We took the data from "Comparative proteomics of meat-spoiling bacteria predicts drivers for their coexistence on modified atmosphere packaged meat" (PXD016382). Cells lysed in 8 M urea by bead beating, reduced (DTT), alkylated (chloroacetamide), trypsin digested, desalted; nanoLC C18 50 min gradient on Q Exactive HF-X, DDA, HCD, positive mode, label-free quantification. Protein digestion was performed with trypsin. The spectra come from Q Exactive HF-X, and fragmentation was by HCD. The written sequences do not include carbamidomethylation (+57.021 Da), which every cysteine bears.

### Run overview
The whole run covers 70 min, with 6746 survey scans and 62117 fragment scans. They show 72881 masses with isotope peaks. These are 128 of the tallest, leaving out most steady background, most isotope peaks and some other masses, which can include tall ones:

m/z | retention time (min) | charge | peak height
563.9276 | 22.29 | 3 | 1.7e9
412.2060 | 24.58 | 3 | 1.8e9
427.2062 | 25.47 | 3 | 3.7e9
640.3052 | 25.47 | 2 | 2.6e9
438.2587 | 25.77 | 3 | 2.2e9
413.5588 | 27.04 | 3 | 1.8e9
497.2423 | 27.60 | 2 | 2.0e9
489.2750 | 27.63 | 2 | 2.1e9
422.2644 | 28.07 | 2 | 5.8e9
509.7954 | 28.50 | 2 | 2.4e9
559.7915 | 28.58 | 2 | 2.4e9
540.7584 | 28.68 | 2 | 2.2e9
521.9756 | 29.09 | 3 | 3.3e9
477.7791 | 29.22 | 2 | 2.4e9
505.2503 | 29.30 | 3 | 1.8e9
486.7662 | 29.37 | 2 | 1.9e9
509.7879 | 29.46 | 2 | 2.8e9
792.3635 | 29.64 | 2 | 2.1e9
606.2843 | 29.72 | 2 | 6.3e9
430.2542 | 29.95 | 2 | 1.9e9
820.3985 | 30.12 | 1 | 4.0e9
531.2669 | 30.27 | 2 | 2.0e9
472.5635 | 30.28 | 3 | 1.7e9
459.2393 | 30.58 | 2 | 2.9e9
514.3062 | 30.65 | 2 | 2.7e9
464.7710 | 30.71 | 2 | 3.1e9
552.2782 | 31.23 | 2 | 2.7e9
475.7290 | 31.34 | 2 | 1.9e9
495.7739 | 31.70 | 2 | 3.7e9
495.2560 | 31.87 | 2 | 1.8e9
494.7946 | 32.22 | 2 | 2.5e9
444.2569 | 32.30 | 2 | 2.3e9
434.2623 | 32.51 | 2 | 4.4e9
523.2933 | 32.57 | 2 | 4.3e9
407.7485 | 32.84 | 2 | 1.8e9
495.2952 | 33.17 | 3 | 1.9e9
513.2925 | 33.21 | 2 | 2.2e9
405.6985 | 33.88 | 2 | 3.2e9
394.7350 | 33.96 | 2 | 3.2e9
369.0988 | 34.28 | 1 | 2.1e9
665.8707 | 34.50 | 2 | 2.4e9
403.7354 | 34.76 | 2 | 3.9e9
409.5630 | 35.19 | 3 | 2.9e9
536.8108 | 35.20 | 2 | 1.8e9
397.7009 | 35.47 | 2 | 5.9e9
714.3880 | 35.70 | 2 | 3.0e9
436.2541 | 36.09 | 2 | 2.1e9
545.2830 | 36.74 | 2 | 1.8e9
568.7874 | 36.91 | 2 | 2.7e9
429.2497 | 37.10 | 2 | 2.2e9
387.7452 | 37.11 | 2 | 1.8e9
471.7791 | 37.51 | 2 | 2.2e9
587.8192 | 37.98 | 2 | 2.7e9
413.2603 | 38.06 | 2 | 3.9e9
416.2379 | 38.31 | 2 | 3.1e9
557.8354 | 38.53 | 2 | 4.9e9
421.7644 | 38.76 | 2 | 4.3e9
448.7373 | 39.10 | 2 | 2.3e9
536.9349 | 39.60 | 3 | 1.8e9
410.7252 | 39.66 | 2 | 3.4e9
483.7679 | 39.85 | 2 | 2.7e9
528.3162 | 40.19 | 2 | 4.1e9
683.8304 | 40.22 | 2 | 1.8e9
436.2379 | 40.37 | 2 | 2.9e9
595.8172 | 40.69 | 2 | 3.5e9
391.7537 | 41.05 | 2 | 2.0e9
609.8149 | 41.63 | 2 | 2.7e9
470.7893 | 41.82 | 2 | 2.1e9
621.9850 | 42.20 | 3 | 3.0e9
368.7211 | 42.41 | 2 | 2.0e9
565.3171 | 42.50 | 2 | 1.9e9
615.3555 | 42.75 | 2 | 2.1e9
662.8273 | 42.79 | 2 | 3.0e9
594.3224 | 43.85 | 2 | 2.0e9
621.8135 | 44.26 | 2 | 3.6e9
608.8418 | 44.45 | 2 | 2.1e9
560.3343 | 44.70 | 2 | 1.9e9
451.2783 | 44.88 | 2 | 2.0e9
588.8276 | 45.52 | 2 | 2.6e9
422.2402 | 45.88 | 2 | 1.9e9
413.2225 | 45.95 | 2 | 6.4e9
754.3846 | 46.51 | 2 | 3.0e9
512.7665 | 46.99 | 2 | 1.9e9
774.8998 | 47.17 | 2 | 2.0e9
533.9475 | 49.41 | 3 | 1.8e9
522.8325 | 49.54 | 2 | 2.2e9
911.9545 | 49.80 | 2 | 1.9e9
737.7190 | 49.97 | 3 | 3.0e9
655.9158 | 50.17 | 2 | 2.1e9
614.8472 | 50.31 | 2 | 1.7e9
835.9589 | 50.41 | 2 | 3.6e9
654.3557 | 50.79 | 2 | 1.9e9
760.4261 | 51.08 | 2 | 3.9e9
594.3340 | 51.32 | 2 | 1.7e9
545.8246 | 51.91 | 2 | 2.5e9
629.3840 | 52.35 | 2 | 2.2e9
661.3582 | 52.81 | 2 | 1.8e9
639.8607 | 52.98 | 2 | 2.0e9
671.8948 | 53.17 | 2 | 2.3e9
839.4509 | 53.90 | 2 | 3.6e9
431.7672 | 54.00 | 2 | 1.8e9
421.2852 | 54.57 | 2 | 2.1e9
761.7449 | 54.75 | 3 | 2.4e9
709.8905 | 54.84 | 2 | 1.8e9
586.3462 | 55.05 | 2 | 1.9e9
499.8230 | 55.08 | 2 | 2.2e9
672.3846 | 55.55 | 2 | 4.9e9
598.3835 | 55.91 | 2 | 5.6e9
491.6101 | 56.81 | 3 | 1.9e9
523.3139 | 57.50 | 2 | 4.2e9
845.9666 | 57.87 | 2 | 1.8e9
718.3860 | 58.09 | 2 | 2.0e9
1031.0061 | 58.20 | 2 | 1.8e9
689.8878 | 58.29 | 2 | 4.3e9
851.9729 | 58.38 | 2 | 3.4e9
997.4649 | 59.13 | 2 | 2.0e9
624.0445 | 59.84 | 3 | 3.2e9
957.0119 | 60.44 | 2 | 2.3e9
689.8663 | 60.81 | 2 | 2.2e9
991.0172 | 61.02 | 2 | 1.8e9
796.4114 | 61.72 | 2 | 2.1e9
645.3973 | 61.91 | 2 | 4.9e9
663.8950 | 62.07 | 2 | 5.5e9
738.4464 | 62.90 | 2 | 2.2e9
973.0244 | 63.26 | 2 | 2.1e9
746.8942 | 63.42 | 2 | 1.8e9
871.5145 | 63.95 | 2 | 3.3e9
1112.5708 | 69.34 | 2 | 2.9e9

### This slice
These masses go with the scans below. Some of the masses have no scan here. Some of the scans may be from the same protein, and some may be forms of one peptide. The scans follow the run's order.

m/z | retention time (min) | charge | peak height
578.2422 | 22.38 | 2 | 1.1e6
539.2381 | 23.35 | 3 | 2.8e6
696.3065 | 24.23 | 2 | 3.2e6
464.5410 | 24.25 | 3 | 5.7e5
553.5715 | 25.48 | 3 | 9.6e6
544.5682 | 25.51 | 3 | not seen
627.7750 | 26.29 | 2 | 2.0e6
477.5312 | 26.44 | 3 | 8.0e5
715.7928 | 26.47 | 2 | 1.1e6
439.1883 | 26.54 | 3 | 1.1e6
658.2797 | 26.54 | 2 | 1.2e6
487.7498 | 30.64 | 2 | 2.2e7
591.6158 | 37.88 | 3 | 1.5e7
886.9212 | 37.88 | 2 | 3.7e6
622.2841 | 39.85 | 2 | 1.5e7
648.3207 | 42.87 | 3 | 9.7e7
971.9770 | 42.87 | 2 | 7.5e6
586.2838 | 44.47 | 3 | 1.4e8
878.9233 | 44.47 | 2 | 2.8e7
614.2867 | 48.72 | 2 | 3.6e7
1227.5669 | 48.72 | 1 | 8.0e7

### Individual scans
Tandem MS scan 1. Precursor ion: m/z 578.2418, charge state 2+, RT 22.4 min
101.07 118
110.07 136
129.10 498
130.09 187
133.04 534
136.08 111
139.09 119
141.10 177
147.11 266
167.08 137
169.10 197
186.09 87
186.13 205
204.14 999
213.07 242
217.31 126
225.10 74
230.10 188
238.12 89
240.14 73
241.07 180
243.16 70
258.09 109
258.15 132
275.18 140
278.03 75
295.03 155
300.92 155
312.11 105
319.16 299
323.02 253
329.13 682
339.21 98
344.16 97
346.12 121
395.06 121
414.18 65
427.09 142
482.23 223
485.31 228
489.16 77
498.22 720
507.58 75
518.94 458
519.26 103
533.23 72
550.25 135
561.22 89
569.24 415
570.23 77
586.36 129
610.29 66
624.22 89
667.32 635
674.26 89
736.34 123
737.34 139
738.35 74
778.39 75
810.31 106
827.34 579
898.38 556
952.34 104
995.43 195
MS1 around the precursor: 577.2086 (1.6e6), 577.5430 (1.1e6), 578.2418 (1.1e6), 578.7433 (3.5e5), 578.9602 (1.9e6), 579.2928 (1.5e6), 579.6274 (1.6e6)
Assigned peaks: 147.11 -> y1, 204.14 -> y2, 319.16 -> y3, 482.23 -> y4, 610.29 -> y5, 667.32 -> y6, 827.34 -> y7, 414.18 -> y7++, 898.38 -> y8, 995.43 -> y9, 498.22 -> y9++, 258.09 -> b2, 329.13 -> b3, 489.16 -> b4, 952.34 -> b8, 129.10 -> y1-H2O, 130.09 -> y1-NH3, 186.13 -> y2-H2O, 810.31 -> y7-NH3, 133.04 -> a1, 230.10 -> a2, 569.24 -> p-H2O++, 141.10 -> int(PA-CO), 169.10 -> int(PA), 186.09 -> int(GQ), 346.12 -> int(CGQ), 101.07 -> immonium Q, 136.08 -> immonium Y
Top candidate: CPACGQYDGK (confident, 99%)
From: Large ribosomal subunit protein bL32 (rpmF, A0A2R8A1C0)

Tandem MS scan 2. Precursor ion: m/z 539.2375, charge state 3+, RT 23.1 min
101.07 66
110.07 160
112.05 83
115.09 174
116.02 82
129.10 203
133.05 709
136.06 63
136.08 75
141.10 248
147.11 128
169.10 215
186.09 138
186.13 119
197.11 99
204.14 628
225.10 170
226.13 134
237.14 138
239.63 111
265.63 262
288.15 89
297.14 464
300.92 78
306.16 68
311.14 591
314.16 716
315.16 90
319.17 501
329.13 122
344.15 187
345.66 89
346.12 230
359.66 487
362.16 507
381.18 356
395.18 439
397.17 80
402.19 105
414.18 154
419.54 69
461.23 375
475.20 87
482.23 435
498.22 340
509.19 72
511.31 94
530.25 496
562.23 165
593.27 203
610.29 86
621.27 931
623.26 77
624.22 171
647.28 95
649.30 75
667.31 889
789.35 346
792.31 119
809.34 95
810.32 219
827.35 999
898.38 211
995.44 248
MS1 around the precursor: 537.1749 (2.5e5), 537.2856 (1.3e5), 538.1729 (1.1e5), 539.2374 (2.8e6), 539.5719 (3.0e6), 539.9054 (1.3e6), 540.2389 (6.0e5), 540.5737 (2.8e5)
Relative to scan 1, the neutral mass is about 460.22 Da heavier. Shared peaks include scan 1's y4, y5, y6, y7, y7++, y8, y9 and y9++. Moved by the same mass: scan 1's b3 to 789.35 (b7 here).
Assigned peaks: 147.11 -> y1, 204.14 -> y2, 319.17 -> y3, 482.23 -> y4, 610.29 -> y5, 667.31 -> y6, 827.35 -> y7, 414.18 -> y7++, 898.38 -> y8, 995.44 -> y9, 498.22 -> y9++, 225.10 -> b2, 362.16 -> b3, 461.23 -> b4, 621.27 -> b5, 311.14 -> b5++, 359.66 -> b6++, 789.35 -> b7, 395.18 -> b7++, 475.20 -> b8++, 129.10 -> y1-H2O, 186.13 -> y2-H2O, 593.27 -> y5-NH3, 297.14 -> y5-NH3++, 649.30 -> y6-H2O, 809.34 -> y7-H2O, 810.32 -> y7-NH3, 344.15 -> b3-H2O, 197.11 -> a2, 141.10 -> int(PA-CO), 169.10 -> int(PA), 186.09 -> int(GQ), 237.14 -> int(HV), 329.13 -> int(CPA), 346.12 -> int(CGQ), 397.17 -> int(HVC), 509.19 -> int(CGQY), 101.07 -> immonium Q, 110.07 -> immonium H, 133.05 -> immonium C(cam), 136.08 -> immonium Y
Top candidate: SHHVCPACGQYDGK (confident, 99%)
From: Large ribosomal subunit protein bL32 (rpmF, A0A2R8A1C0)

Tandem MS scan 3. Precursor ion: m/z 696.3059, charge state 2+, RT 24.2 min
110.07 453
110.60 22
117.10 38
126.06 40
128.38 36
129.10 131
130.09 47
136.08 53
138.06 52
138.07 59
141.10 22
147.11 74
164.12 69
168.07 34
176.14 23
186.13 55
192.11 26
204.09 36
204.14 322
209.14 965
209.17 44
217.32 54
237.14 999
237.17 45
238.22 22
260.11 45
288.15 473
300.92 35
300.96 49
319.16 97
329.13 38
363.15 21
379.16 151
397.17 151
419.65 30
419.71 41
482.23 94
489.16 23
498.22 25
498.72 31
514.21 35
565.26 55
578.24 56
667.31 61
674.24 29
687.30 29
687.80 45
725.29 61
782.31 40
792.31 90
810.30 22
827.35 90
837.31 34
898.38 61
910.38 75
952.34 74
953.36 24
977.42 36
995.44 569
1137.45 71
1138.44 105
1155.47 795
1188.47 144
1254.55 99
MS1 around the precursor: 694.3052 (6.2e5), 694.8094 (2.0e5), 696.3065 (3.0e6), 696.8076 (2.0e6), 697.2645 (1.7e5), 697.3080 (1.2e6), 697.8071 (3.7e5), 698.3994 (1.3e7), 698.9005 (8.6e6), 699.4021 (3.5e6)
Against scan 2, the neutral mass is about 224.09 Da lighter. Recurring here: scan 2's y2, y3, y4, y6, y7, y8, y9 and y9++. Shifted by that mass, divided by the ion's charge: scan 2's b4 to 237.14 (b2 here), b5 to 397.17 (b3 here), b7 to 565.26 (b5 here), b8++ to 363.15 (b6++ here).
Assigned peaks: 147.11 -> y1, 204.14 -> y2, 319.16 -> y3, 482.23 -> y4, 667.31 -> y6, 827.35 -> y7, 898.38 -> y8, 995.44 -> y9, 498.22 -> y9++, 1155.47 -> y10, 578.24 -> y10++, 1254.55 -> y11, 237.14 -> b2, 397.17 -> b3, 565.26 -> b5, 725.29 -> b6, 363.15 -> b6++, 782.31 -> b7, 910.38 -> b8, 1188.47 -> b10, 129.10 -> y1-H2O, 130.09 -> y1-NH3, 186.13 -> y2-H2O, 977.42 -> y9-H2O, 1137.45 -> y10-H2O, 1138.44 -> y10-NH3, 379.16 -> b3-H2O, 209.14 -> a2, 687.30 -> p-H2O++, 687.80 -> p-NH3++, 260.11 -> int(VC), 329.13 -> int(CPA), 489.16 -> int(CPAC), 514.21 -> int(PACGQ), 110.07 -> immonium H, 136.08 -> immonium Y
Top candidate: HVCPACGQYDGK (confident, 99%)
From: Large ribosomal subunit protein bL32 (rpmF, A0A2R8A1C0)

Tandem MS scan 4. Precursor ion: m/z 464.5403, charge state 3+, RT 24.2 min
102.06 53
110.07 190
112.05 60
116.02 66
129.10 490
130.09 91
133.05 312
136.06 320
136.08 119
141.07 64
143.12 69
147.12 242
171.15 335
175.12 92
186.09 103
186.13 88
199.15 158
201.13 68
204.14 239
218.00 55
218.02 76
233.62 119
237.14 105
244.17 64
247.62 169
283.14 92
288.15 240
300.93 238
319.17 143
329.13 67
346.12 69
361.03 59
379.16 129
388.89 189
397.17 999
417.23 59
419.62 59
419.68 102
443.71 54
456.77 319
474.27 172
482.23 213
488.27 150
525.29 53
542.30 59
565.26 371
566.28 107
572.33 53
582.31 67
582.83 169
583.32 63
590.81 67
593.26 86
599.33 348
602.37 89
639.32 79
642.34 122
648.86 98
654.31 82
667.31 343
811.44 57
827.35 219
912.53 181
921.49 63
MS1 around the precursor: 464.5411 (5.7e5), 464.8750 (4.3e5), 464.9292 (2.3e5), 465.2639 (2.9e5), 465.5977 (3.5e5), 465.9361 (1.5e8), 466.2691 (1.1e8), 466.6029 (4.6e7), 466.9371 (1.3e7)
The same neutral mass as scan 3, in a different charge state and at about the same time. The peaks in common include scan 3's b3, b5, y1, y2, y3, y4, y6 and y7.
Assigned peaks: 147.12 -> y1, 204.14 -> y2, 319.17 -> y3, 482.23 -> y4, 667.31 -> y6, 827.35 -> y7, 237.14 -> b2, 397.17 -> b3, 247.62 -> b4++, 565.26 -> b5, 283.14 -> b5++, 129.10 -> y1-H2O, 130.09 -> y1-NH3, 186.13 -> y2-H2O, 379.16 -> b3-H2O, 329.13 -> int(CPA), 346.12 -> int(CGQ), 110.07 -> immonium H, 133.05 -> immonium C(cam), 136.08 -> immonium Y
Top candidate: HVCPACGQYDGK (confident, 99%)
From: Large ribosomal subunit protein bL32 (rpmF, A0A2R8A1C0)

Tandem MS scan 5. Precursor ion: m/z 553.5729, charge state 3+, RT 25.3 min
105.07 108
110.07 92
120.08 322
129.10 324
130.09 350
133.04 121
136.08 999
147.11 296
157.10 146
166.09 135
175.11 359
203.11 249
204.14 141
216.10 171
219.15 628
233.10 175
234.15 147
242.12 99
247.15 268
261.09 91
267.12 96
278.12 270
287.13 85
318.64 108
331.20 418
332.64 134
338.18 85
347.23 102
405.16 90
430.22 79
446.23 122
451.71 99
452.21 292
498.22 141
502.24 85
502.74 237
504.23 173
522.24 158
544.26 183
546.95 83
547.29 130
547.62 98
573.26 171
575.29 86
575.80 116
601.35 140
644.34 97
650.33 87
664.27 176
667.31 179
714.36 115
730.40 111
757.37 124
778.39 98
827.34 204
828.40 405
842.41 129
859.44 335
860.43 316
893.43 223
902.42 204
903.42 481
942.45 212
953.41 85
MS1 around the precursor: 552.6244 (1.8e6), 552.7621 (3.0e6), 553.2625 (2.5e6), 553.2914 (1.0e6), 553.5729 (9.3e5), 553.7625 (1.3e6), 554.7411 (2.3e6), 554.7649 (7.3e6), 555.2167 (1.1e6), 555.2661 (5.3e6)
Compared with scan 2, the neutral mass is about 43.01 Da heavier. Shared peaks include that scan's y1, y2, y6, y7 and y9++. Shifted by that mass, divided by the ion's charge: scan 2's b3 to 405.16, b4 to 504.23, b5 to 664.27, b5++ to 332.64.
Assigned peaks: 147.11 -> y1, 204.14 -> y2, 667.31 -> y6, 827.34 -> y7, 498.22 -> y9++, 405.16 -> b3, 504.23 -> b4, 664.27 -> b5, 332.64 -> b5++, 129.10 -> y1-H2O, 130.09 -> y1-NH3, 110.07 -> immonium H, 133.04 -> immonium C(cam), 136.08 -> immonium Y
Top candidate: [Carbamyl]-SHHVCPACGQYDGK (likely, 70%); else other (unlikely, 30%)
From: Large ribosomal subunit protein bL32 (rpmF, A0A2R8A1C0), if the peptide is right

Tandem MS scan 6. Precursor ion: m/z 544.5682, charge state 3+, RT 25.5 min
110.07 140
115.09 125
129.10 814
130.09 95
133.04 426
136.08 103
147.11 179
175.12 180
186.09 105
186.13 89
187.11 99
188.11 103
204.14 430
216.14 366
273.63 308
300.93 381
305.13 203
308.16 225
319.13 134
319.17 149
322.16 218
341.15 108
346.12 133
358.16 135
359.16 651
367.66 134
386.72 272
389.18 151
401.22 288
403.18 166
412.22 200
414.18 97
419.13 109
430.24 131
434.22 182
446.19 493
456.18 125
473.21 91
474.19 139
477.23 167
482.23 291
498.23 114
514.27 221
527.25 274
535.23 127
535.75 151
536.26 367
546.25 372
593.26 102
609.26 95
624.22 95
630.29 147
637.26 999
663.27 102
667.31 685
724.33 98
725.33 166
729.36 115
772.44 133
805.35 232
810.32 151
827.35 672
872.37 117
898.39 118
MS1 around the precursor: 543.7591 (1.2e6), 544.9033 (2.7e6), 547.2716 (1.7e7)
Assigned peaks: 147.11 -> y1, 204.14 -> y2, 319.17 -> y3, 482.23 -> y4, 667.31 -> y6, 827.35 -> y7, 414.18 -> y7++, 898.39 -> y8, 498.23 -> y9++, 477.23 -> b4, 637.26 -> b5, 319.13 -> b5++, 367.66 -> b6++, 805.35 -> b7, 403.18 -> b7++, 129.10 -> y1-H2O, 130.09 -> y1-NH3, 186.13 -> y2-H2O, 187.11 -> y2-NH3, 593.26 -> y5-NH3, 810.32 -> y7-NH3, 474.19 -> b8-H2O++, 609.26 -> a5, 346.12 -> int(CGQ), 110.07 -> immonium H, 133.04 -> immonium C(cam), 136.08 -> immonium Y
Top candidate: SH[Oxidation]HVCPACGQYDGK (unlikely, 35%); else SHH[Oxidation]VCPACGQYDGK (unlikely, 35%); else other (unlikely, 30%)
From: Large ribosomal subunit protein bL32 (rpmF, A0A2R8A1C0), if the peptide is right

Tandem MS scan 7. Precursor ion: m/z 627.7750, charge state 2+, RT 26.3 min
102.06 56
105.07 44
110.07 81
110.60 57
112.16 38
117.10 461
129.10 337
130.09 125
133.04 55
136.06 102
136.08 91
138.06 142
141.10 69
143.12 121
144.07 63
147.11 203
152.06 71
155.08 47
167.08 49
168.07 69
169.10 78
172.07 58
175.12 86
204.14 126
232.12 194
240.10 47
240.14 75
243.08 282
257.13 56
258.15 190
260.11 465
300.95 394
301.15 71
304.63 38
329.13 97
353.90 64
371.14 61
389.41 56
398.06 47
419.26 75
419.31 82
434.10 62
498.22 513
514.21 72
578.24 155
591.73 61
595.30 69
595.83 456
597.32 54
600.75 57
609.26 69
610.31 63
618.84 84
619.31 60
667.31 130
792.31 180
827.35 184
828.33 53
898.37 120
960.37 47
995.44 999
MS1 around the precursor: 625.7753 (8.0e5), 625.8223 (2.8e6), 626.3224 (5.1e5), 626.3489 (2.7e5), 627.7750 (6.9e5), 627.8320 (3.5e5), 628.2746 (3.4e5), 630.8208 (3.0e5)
Relative to scan 1, the neutral mass is about 99.07 Da heavier. Shared peaks include scan 1's y1, y2, y6, y7, y8, y9 and y9++.
Assigned peaks: 147.11 -> y1, 204.14 -> y2, 667.31 -> y6, 827.35 -> y7, 898.37 -> y8, 995.44 -> y9, 498.22 -> y9++, 578.24 -> y10++, 260.11 -> b2, 129.10 -> y1-H2O, 130.09 -> y1-NH3, 301.15 -> y3-H2O, 232.12 -> a2, 141.10 -> int(PA-CO), 169.10 -> int(PA), 329.13 -> int(CPA), 133.04 -> immonium C(cam), 136.08 -> immonium Y
Top candidate: VCPACGQYDGK (confident, 99%)
From: Large ribosomal subunit protein bL32 (rpmF, A0A2R8A1C0)

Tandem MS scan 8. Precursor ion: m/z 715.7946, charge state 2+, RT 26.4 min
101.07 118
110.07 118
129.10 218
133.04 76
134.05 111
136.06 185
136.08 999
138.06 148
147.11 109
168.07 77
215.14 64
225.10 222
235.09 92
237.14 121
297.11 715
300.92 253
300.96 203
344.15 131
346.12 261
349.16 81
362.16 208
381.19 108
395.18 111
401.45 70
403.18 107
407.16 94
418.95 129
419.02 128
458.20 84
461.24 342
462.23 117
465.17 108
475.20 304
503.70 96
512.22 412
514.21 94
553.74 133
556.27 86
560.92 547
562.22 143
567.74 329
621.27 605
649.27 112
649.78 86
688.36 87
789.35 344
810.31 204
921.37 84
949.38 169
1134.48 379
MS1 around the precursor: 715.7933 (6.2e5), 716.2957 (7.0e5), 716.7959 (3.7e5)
Against scan 2, this peptide measures about 185.12 Da lighter. Recurring here: scan 2's b2, b3, b4, b5, b7, b7++ and b8++. Shifted by that mass: scan 2's y3 to 134.05 (y1 here), y4 to 297.11 (y2 here), y9 to 810.31 (y7 here).
Assigned peaks: 134.05 -> y1, 297.11 -> y2, 810.31 -> y7, 225.10 -> b2, 362.16 -> b3, 461.24 -> b4, 621.27 -> b5, 789.35 -> b7, 395.18 -> b7++, 949.38 -> b8, 475.20 -> b8++, 503.70 -> b9++, 1134.48 -> b10, 567.74 -> b10++, 649.27 -> b11++, 407.16 -> y3-H2O, 465.17 -> y4-NH3, 344.15 -> b3-H2O, 237.14 -> int(HV), 346.12 -> int(CGQ), 514.21 -> int(PACGQ), 101.07 -> immonium Q, 110.07 -> immonium H, 133.04 -> immonium C(cam), 136.08 -> immonium Y
Top candidate: SHHVCPACGQYD (confident, 99%)
From: Large ribosomal subunit protein bL32 (rpmF, A0A2R8A1C0)

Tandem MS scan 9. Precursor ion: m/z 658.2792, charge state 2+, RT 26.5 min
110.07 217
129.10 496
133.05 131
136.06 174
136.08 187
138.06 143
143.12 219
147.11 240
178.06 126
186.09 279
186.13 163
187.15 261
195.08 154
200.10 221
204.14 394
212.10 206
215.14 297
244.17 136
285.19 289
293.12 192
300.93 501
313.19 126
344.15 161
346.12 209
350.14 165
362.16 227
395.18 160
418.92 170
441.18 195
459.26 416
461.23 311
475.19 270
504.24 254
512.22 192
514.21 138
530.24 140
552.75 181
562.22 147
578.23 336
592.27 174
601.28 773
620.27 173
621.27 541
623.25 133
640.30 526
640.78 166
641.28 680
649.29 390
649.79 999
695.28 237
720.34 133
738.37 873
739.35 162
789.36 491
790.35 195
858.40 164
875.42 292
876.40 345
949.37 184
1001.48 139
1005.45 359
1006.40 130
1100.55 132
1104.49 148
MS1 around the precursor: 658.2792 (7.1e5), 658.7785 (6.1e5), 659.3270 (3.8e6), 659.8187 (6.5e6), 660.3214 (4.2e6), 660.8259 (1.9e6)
Against scan 8, this peptide measures about 115.03 Da lighter. Shared peaks include scan 8's b3, b4, b5, b7++, b8 and b8++. Moved by the same mass: scan 8's y7 to 695.28 (y6 here).
Assigned peaks: 695.28 -> y6, 362.16 -> b3, 461.23 -> b4, 621.27 -> b5, 395.18 -> b7++, 949.37 -> b8, 475.19 -> b8++, 1006.40 -> b9, 293.12 -> y2-NH3, 350.14 -> y3-NH3, 110.07 -> immonium H, 136.08 -> immonium Y
Top candidate: SHHVCPACGQY (confident, 99%)
From: Large ribosomal subunit protein bL32 (rpmF, A0A2R8A1C0)

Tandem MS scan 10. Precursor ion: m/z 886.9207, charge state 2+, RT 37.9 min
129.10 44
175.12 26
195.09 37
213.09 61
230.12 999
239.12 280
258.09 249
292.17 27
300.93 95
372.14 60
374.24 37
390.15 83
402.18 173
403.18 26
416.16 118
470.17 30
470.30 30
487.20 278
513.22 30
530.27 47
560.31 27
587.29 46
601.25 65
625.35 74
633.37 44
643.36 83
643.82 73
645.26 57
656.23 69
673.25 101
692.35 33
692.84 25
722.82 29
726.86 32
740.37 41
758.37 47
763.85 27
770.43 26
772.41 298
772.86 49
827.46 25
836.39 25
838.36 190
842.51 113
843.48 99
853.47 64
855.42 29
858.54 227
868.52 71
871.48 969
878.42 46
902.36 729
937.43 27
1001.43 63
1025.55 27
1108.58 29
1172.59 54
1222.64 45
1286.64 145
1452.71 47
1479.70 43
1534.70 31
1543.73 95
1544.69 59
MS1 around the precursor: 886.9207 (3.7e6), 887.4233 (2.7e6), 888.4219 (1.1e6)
Assigned peaks: 230.12 -> y2, 390.15 -> y3, 487.20 -> y4, 601.25 -> y5, 902.36 -> y8, 1001.43 -> y9, 836.39 -> y14++, 239.12 -> b2, 402.18 -> b3, 643.36 -> b5, 772.41 -> b6, 871.48 -> b7, 1025.55 -> b9, 1172.59 -> b10, 1286.64 -> b11, 643.82 -> b11++, 692.35 -> b12++, 1543.73 -> b13, 213.09 -> y2-NH3, 372.14 -> y3-H2O, 470.17 -> y4-NH3, 838.36 -> y8-CH4SO, 937.43 -> y9-CH4SO, 625.35 -> b5-H2O, 853.47 -> b7-H2O, 1222.64 -> b11-CH4SO, 763.85 -> b13-NH3++, 843.48 -> a7, 878.42 -> p-NH3++, 258.09 -> int(PC), 292.17 -> int(YK), 416.16 -> int(PGM[Oxidation]N), 470.30 -> int(KLEV), 513.22 -> int(PGM[Oxidation]NP), 673.25 -> int(PGM[Oxidation]NPC)
Top candidate: THYKLEVPGM[Oxidation]NPCPN (probable, 95%)
From: Large ribosomal subunit protein bL32 (rpmF, A0A2R8A1C0)

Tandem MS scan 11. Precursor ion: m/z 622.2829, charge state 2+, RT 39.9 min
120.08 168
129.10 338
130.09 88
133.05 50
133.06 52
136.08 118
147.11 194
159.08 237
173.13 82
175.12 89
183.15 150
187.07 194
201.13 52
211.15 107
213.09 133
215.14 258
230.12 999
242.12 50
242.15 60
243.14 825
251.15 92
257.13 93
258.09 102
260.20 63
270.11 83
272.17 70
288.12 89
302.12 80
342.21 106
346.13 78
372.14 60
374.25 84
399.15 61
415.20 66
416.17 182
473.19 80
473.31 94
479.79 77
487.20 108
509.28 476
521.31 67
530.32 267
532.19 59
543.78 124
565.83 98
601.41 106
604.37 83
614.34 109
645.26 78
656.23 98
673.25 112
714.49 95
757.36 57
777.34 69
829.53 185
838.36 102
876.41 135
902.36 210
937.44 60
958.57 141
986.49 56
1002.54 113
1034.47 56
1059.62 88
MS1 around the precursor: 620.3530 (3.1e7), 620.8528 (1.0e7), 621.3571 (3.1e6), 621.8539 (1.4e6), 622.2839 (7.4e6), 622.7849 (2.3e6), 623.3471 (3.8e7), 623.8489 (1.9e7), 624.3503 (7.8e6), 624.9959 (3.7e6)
Relative to scan 10, the neutral mass is about 529.28 Da lighter. Recurring here: that scan's y2, y4 and y8. Moved by the same mass: that scan's b6 to 243.14 (b2 here), b7 to 342.21 (b3 here), b11 to 757.36 (b7 here).
Assigned peaks: 133.06 -> y1, 230.12 -> y2, 487.20 -> y4, 902.36 -> y8, 243.14 -> b2, 342.21 -> b3, 757.36 -> b7, 213.09 -> y2-NH3, 372.14 -> y3-H2O, 838.36 -> y8-CH4SO, 937.44 -> y9-CH4SO, 215.14 -> a2, 302.12 -> int(PGM[Oxidation]), 416.17 -> int(PGM[Oxidation]N), 673.25 -> int(PGM[Oxidation]NPC), 133.05 -> immonium C(cam)
Top candidate: LEVPGM[Oxidation]NPCPN (likely, 80%); else LEVP[Oxidation]GMNPCPN (unlikely, 20%)
From: Large ribosomal subunit protein bL32 (rpmF, A0A2R8A1C0)

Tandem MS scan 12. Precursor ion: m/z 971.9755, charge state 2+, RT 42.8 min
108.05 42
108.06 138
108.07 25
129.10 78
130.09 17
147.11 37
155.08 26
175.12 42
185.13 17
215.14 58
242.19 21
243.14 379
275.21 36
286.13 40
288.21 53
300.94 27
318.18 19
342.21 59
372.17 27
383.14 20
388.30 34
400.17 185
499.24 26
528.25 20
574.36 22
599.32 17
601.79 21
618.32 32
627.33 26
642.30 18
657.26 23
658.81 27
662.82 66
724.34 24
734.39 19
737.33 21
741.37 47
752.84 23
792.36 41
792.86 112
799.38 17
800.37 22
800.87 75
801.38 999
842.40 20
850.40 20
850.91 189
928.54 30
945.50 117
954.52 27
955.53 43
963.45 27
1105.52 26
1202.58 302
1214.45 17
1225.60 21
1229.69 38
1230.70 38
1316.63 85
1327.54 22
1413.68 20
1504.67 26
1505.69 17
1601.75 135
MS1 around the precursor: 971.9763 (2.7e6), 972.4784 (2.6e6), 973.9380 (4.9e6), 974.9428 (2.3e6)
Assigned peaks: 147.11 -> y1, 275.21 -> y2, 388.30 -> y3, 574.36 -> y5, 734.39 -> y6, 945.50 -> y8, 1105.52 -> y9, 1202.58 -> y10, 601.79 -> y10++, 1316.63 -> y11, 658.81 -> y11++, 752.84 -> y13++, 1601.75 -> y14, 801.38 -> y14++, 850.91 -> y15++, 243.14 -> b2, 342.21 -> b3, 627.33 -> b6, 741.37 -> b7, 129.10 -> y1-H2O, 130.09 -> y1-NH3, 792.36 -> y14-H2O++, 792.86 -> y14-NH3++, 842.40 -> y15-NH3++, 724.34 -> b7-NH3, 215.14 -> a2, 963.45 -> p-NH3++, 155.08 -> int(PG), 242.19 -> int(LK), 286.13 -> int(PGM), 400.17 -> int(PGMN), 657.26 -> int(PGMNPC)
Top candidate: LEVPGMNPCPNCGELKK (confident, 99%)
From: Large ribosomal subunit protein bL32 (rpmF, A0A2R8A1C0)

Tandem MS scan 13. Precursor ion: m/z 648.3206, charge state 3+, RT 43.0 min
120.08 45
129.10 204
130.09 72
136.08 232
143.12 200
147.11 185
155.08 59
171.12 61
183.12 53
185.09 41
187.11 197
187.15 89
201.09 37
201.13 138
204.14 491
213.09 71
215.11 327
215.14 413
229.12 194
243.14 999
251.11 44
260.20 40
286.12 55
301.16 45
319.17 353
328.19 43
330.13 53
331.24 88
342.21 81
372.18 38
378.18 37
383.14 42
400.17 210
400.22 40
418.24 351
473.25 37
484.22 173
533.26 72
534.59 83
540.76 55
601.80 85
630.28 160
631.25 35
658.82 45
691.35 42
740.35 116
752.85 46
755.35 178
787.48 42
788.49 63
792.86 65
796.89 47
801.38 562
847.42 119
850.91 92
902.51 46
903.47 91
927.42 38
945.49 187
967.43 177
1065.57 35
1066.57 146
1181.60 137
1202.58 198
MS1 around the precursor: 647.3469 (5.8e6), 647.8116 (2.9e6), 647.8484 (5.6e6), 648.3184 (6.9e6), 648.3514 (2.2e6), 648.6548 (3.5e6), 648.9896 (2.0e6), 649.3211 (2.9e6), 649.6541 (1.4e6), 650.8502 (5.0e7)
The same neutral mass as scan 12, at another charge and at about the same time. The peaks in common include that scan's y1, y8, y10, y10++, y11++, y13++, y14++ and y15++.
Assigned peaks: 147.11 -> y1, 945.49 -> y8, 473.25 -> y8++, 1202.58 -> y10, 601.80 -> y10++, 658.82 -> y11++, 752.85 -> y13++, 801.38 -> y14++, 534.59 -> y14+++, 850.91 -> y15++, 243.14 -> b2, 342.21 -> b3, 129.10 -> y1-H2O, 130.09 -> y1-NH3, 792.86 -> y14-NH3++, 215.14 -> a2, 286.12 -> int(PGM), 400.17 -> int(PGMN)
Top candidate: LEVPGMNPCPNCGELKK (probable, 90%)
From: Large ribosomal subunit protein bL32 (rpmF, A0A2R8A1C0)

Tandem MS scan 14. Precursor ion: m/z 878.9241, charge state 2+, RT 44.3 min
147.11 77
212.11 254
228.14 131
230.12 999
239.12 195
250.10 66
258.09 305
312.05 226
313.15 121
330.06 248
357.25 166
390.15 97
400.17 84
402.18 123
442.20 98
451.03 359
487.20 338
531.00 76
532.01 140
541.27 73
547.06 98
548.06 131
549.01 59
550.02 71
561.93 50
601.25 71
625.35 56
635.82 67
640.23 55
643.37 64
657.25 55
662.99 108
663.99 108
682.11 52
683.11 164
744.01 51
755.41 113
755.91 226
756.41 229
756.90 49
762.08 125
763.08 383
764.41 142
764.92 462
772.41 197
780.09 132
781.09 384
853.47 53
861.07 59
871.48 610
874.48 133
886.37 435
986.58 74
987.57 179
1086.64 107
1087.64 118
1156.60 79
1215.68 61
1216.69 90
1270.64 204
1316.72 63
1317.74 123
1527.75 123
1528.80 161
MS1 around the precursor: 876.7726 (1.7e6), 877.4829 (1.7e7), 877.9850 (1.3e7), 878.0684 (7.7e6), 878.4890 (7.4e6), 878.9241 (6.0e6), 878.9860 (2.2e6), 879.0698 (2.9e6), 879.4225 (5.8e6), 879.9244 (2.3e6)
Compared with scan 10, the neutral mass is about 15.99 Da lighter. The peaks in common include scan 10's b3, b5, b6, b7, y2, y3, y4 and y5. Shifted by that mass, divided by the ion's charge: scan 10's b10 to 1156.60, b11 to 1270.64, b11++ to 635.82, y8 to 886.37.
Assigned peaks: 230.12 -> y2, 390.15 -> y3, 487.20 -> y4, 601.25 -> y5, 886.37 -> y8, 239.12 -> b2, 402.18 -> b3, 643.37 -> b5, 772.41 -> b6, 871.48 -> b7, 1156.60 -> b10, 1270.64 -> b11, 635.82 -> b11++, 212.11 -> y2-H2O, 625.35 -> b5-H2O, 853.47 -> b7-H2O, 400.17 -> int(PGMN), 657.25 -> int(PGMNPC)
Top candidate: THYKLEVPGMNPCPN (confident, 99%)
From: Large ribosomal subunit protein bL32 (rpmF, A0A2R8A1C0)

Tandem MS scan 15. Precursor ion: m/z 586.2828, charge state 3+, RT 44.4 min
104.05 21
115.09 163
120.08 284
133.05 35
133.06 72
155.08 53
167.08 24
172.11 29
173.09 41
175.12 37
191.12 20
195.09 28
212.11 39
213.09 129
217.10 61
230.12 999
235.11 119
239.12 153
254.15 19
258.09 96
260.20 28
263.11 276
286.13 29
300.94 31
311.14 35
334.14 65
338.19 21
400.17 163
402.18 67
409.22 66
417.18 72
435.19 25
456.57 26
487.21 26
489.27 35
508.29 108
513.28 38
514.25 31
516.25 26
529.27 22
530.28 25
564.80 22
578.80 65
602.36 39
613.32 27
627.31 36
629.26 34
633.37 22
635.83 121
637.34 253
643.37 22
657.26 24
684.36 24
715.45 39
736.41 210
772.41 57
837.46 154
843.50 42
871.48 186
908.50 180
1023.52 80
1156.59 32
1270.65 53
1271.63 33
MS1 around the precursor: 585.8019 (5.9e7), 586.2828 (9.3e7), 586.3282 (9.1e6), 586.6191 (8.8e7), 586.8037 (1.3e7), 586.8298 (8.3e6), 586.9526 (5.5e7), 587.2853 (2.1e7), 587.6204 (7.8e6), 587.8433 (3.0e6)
The same neutral mass as scan 14, at another charge and at about the same time. Recurring here: scan 14's b5, b6, b7, b10, b11, b11++, y2 and y4.
Assigned peaks: 133.06 -> y1, 230.12 -> y2, 487.21 -> y4, 239.12 -> b2, 402.18 -> b3, 530.28 -> b4, 643.37 -> b5, 772.41 -> b6, 871.48 -> b7, 513.28 -> b9++, 1156.59 -> b10, 578.80 -> b10++, 1270.65 -> b11, 635.83 -> b11++, 684.36 -> b12++, 212.11 -> y2-H2O, 213.09 -> y2-NH3, 627.31 -> b11-NH3++, 254.15 -> int(VPG), 286.13 -> int(PGM), 400.17 -> int(PGMN), 657.26 -> int(PGMNPC), 104.05 -> immonium M, 133.05 -> immonium C(cam)
Top candidate: THYKLEVPGMNPCPN (confident, 99%)
From: Large ribosomal subunit protein bL32 (rpmF, A0A2R8A1C0)

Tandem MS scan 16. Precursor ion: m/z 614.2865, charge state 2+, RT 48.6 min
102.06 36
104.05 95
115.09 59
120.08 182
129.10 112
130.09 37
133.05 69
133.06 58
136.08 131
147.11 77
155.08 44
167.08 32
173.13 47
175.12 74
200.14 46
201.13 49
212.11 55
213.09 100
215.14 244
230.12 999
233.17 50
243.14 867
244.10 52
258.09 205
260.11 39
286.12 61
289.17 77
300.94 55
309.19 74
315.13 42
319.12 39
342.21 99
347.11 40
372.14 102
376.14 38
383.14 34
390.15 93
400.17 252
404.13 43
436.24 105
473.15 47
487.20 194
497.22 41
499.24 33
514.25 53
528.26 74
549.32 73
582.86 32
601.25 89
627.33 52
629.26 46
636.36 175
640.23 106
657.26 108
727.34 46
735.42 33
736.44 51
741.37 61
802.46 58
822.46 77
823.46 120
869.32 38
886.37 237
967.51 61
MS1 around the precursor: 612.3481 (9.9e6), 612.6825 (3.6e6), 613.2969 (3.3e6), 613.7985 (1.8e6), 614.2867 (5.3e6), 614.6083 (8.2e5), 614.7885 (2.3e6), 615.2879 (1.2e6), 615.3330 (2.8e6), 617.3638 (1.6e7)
Compared with scan 15, this peptide measures about 529.27 Da lighter. Shared peaks include that scan's y1, y2 and y4. Moved by the same mass: that scan's b6 to 243.14 (b2 here), b7 to 342.21 (b3 here), b10 to 627.33 (b6 here), b11 to 741.37 (b7 here).
Assigned peaks: 133.06 -> y1, 230.12 -> y2, 390.15 -> y3, 487.20 -> y4, 601.25 -> y5, 886.37 -> y8, 243.14 -> b2, 342.21 -> b3, 627.33 -> b6, 741.37 -> b7, 212.11 -> y2-H2O, 213.09 -> y2-NH3, 372.14 -> y3-H2O, 215.14 -> a2, 155.08 -> int(PG), 258.09 -> int(PC), 286.12 -> int(PGM), 400.17 -> int(PGMN), 497.22 -> int(PGMNP), 657.26 -> int(PGMNPC), 102.06 -> immonium E, 104.05 -> immonium M, 133.05 -> immonium C(cam)
Top candidate: LEVPGMNPCPN (confident, 99%)
From: Large ribosomal subunit protein bL32 (rpmF, A0A2R8A1C0)

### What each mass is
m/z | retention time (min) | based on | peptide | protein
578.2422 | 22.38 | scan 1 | CPACGQYDGK | rpmF
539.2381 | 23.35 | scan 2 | SHHVCPACGQYDGK | rpmF
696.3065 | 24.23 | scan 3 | HVCPACGQYDGK | rpmF
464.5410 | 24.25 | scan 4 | HVCPACGQYDGK | rpmF
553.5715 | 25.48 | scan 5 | [Carbamyl]-SHHVCPACGQYDGK (uncertain) | rpmF, if the peptide is right
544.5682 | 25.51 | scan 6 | SH[Oxidation]HVCPACGQYDGK (only a guess) | rpmF, if the peptide is right
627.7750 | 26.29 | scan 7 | VCPACGQYDGK | rpmF
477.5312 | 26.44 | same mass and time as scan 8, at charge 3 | SHHVCPACGQYD | rpmF
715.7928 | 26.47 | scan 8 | SHHVCPACGQYD | rpmF
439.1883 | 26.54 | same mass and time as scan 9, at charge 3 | SHHVCPACGQY | rpmF
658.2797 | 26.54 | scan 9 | SHHVCPACGQY | rpmF
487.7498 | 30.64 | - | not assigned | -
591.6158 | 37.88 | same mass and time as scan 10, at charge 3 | THYKLEVPGM[Oxidation]NPCPN | rpmF
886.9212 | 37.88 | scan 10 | THYKLEVPGM[Oxidation]NPCPN | rpmF
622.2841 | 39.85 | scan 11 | LEVPGM[Oxidation]NPCPN (site uncertain) | rpmF
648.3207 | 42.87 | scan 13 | LEVPGMNPCPNCGELKK | rpmF
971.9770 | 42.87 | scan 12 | LEVPGMNPCPNCGELKK | rpmF
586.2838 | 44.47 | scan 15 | THYKLEVPGMNPCPN | rpmF
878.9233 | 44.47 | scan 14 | THYKLEVPGMNPCPN | rpmF
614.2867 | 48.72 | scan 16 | LEVPGMNPCPN | rpmF
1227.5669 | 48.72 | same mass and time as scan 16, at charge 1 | LEVPGMNPCPN | rpmF

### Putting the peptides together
- Scans 1, 2, 3, 4, 7, 8, 9, 10, 11, 12, 13, 14, 15 and 16: 9 peptides of Large ribosomal subunit protein bL32 (rpmF, A0A2R8A1C0). These scans cover residues 18-52 of its 59 residues. Scans 5 and 6 may belong here too.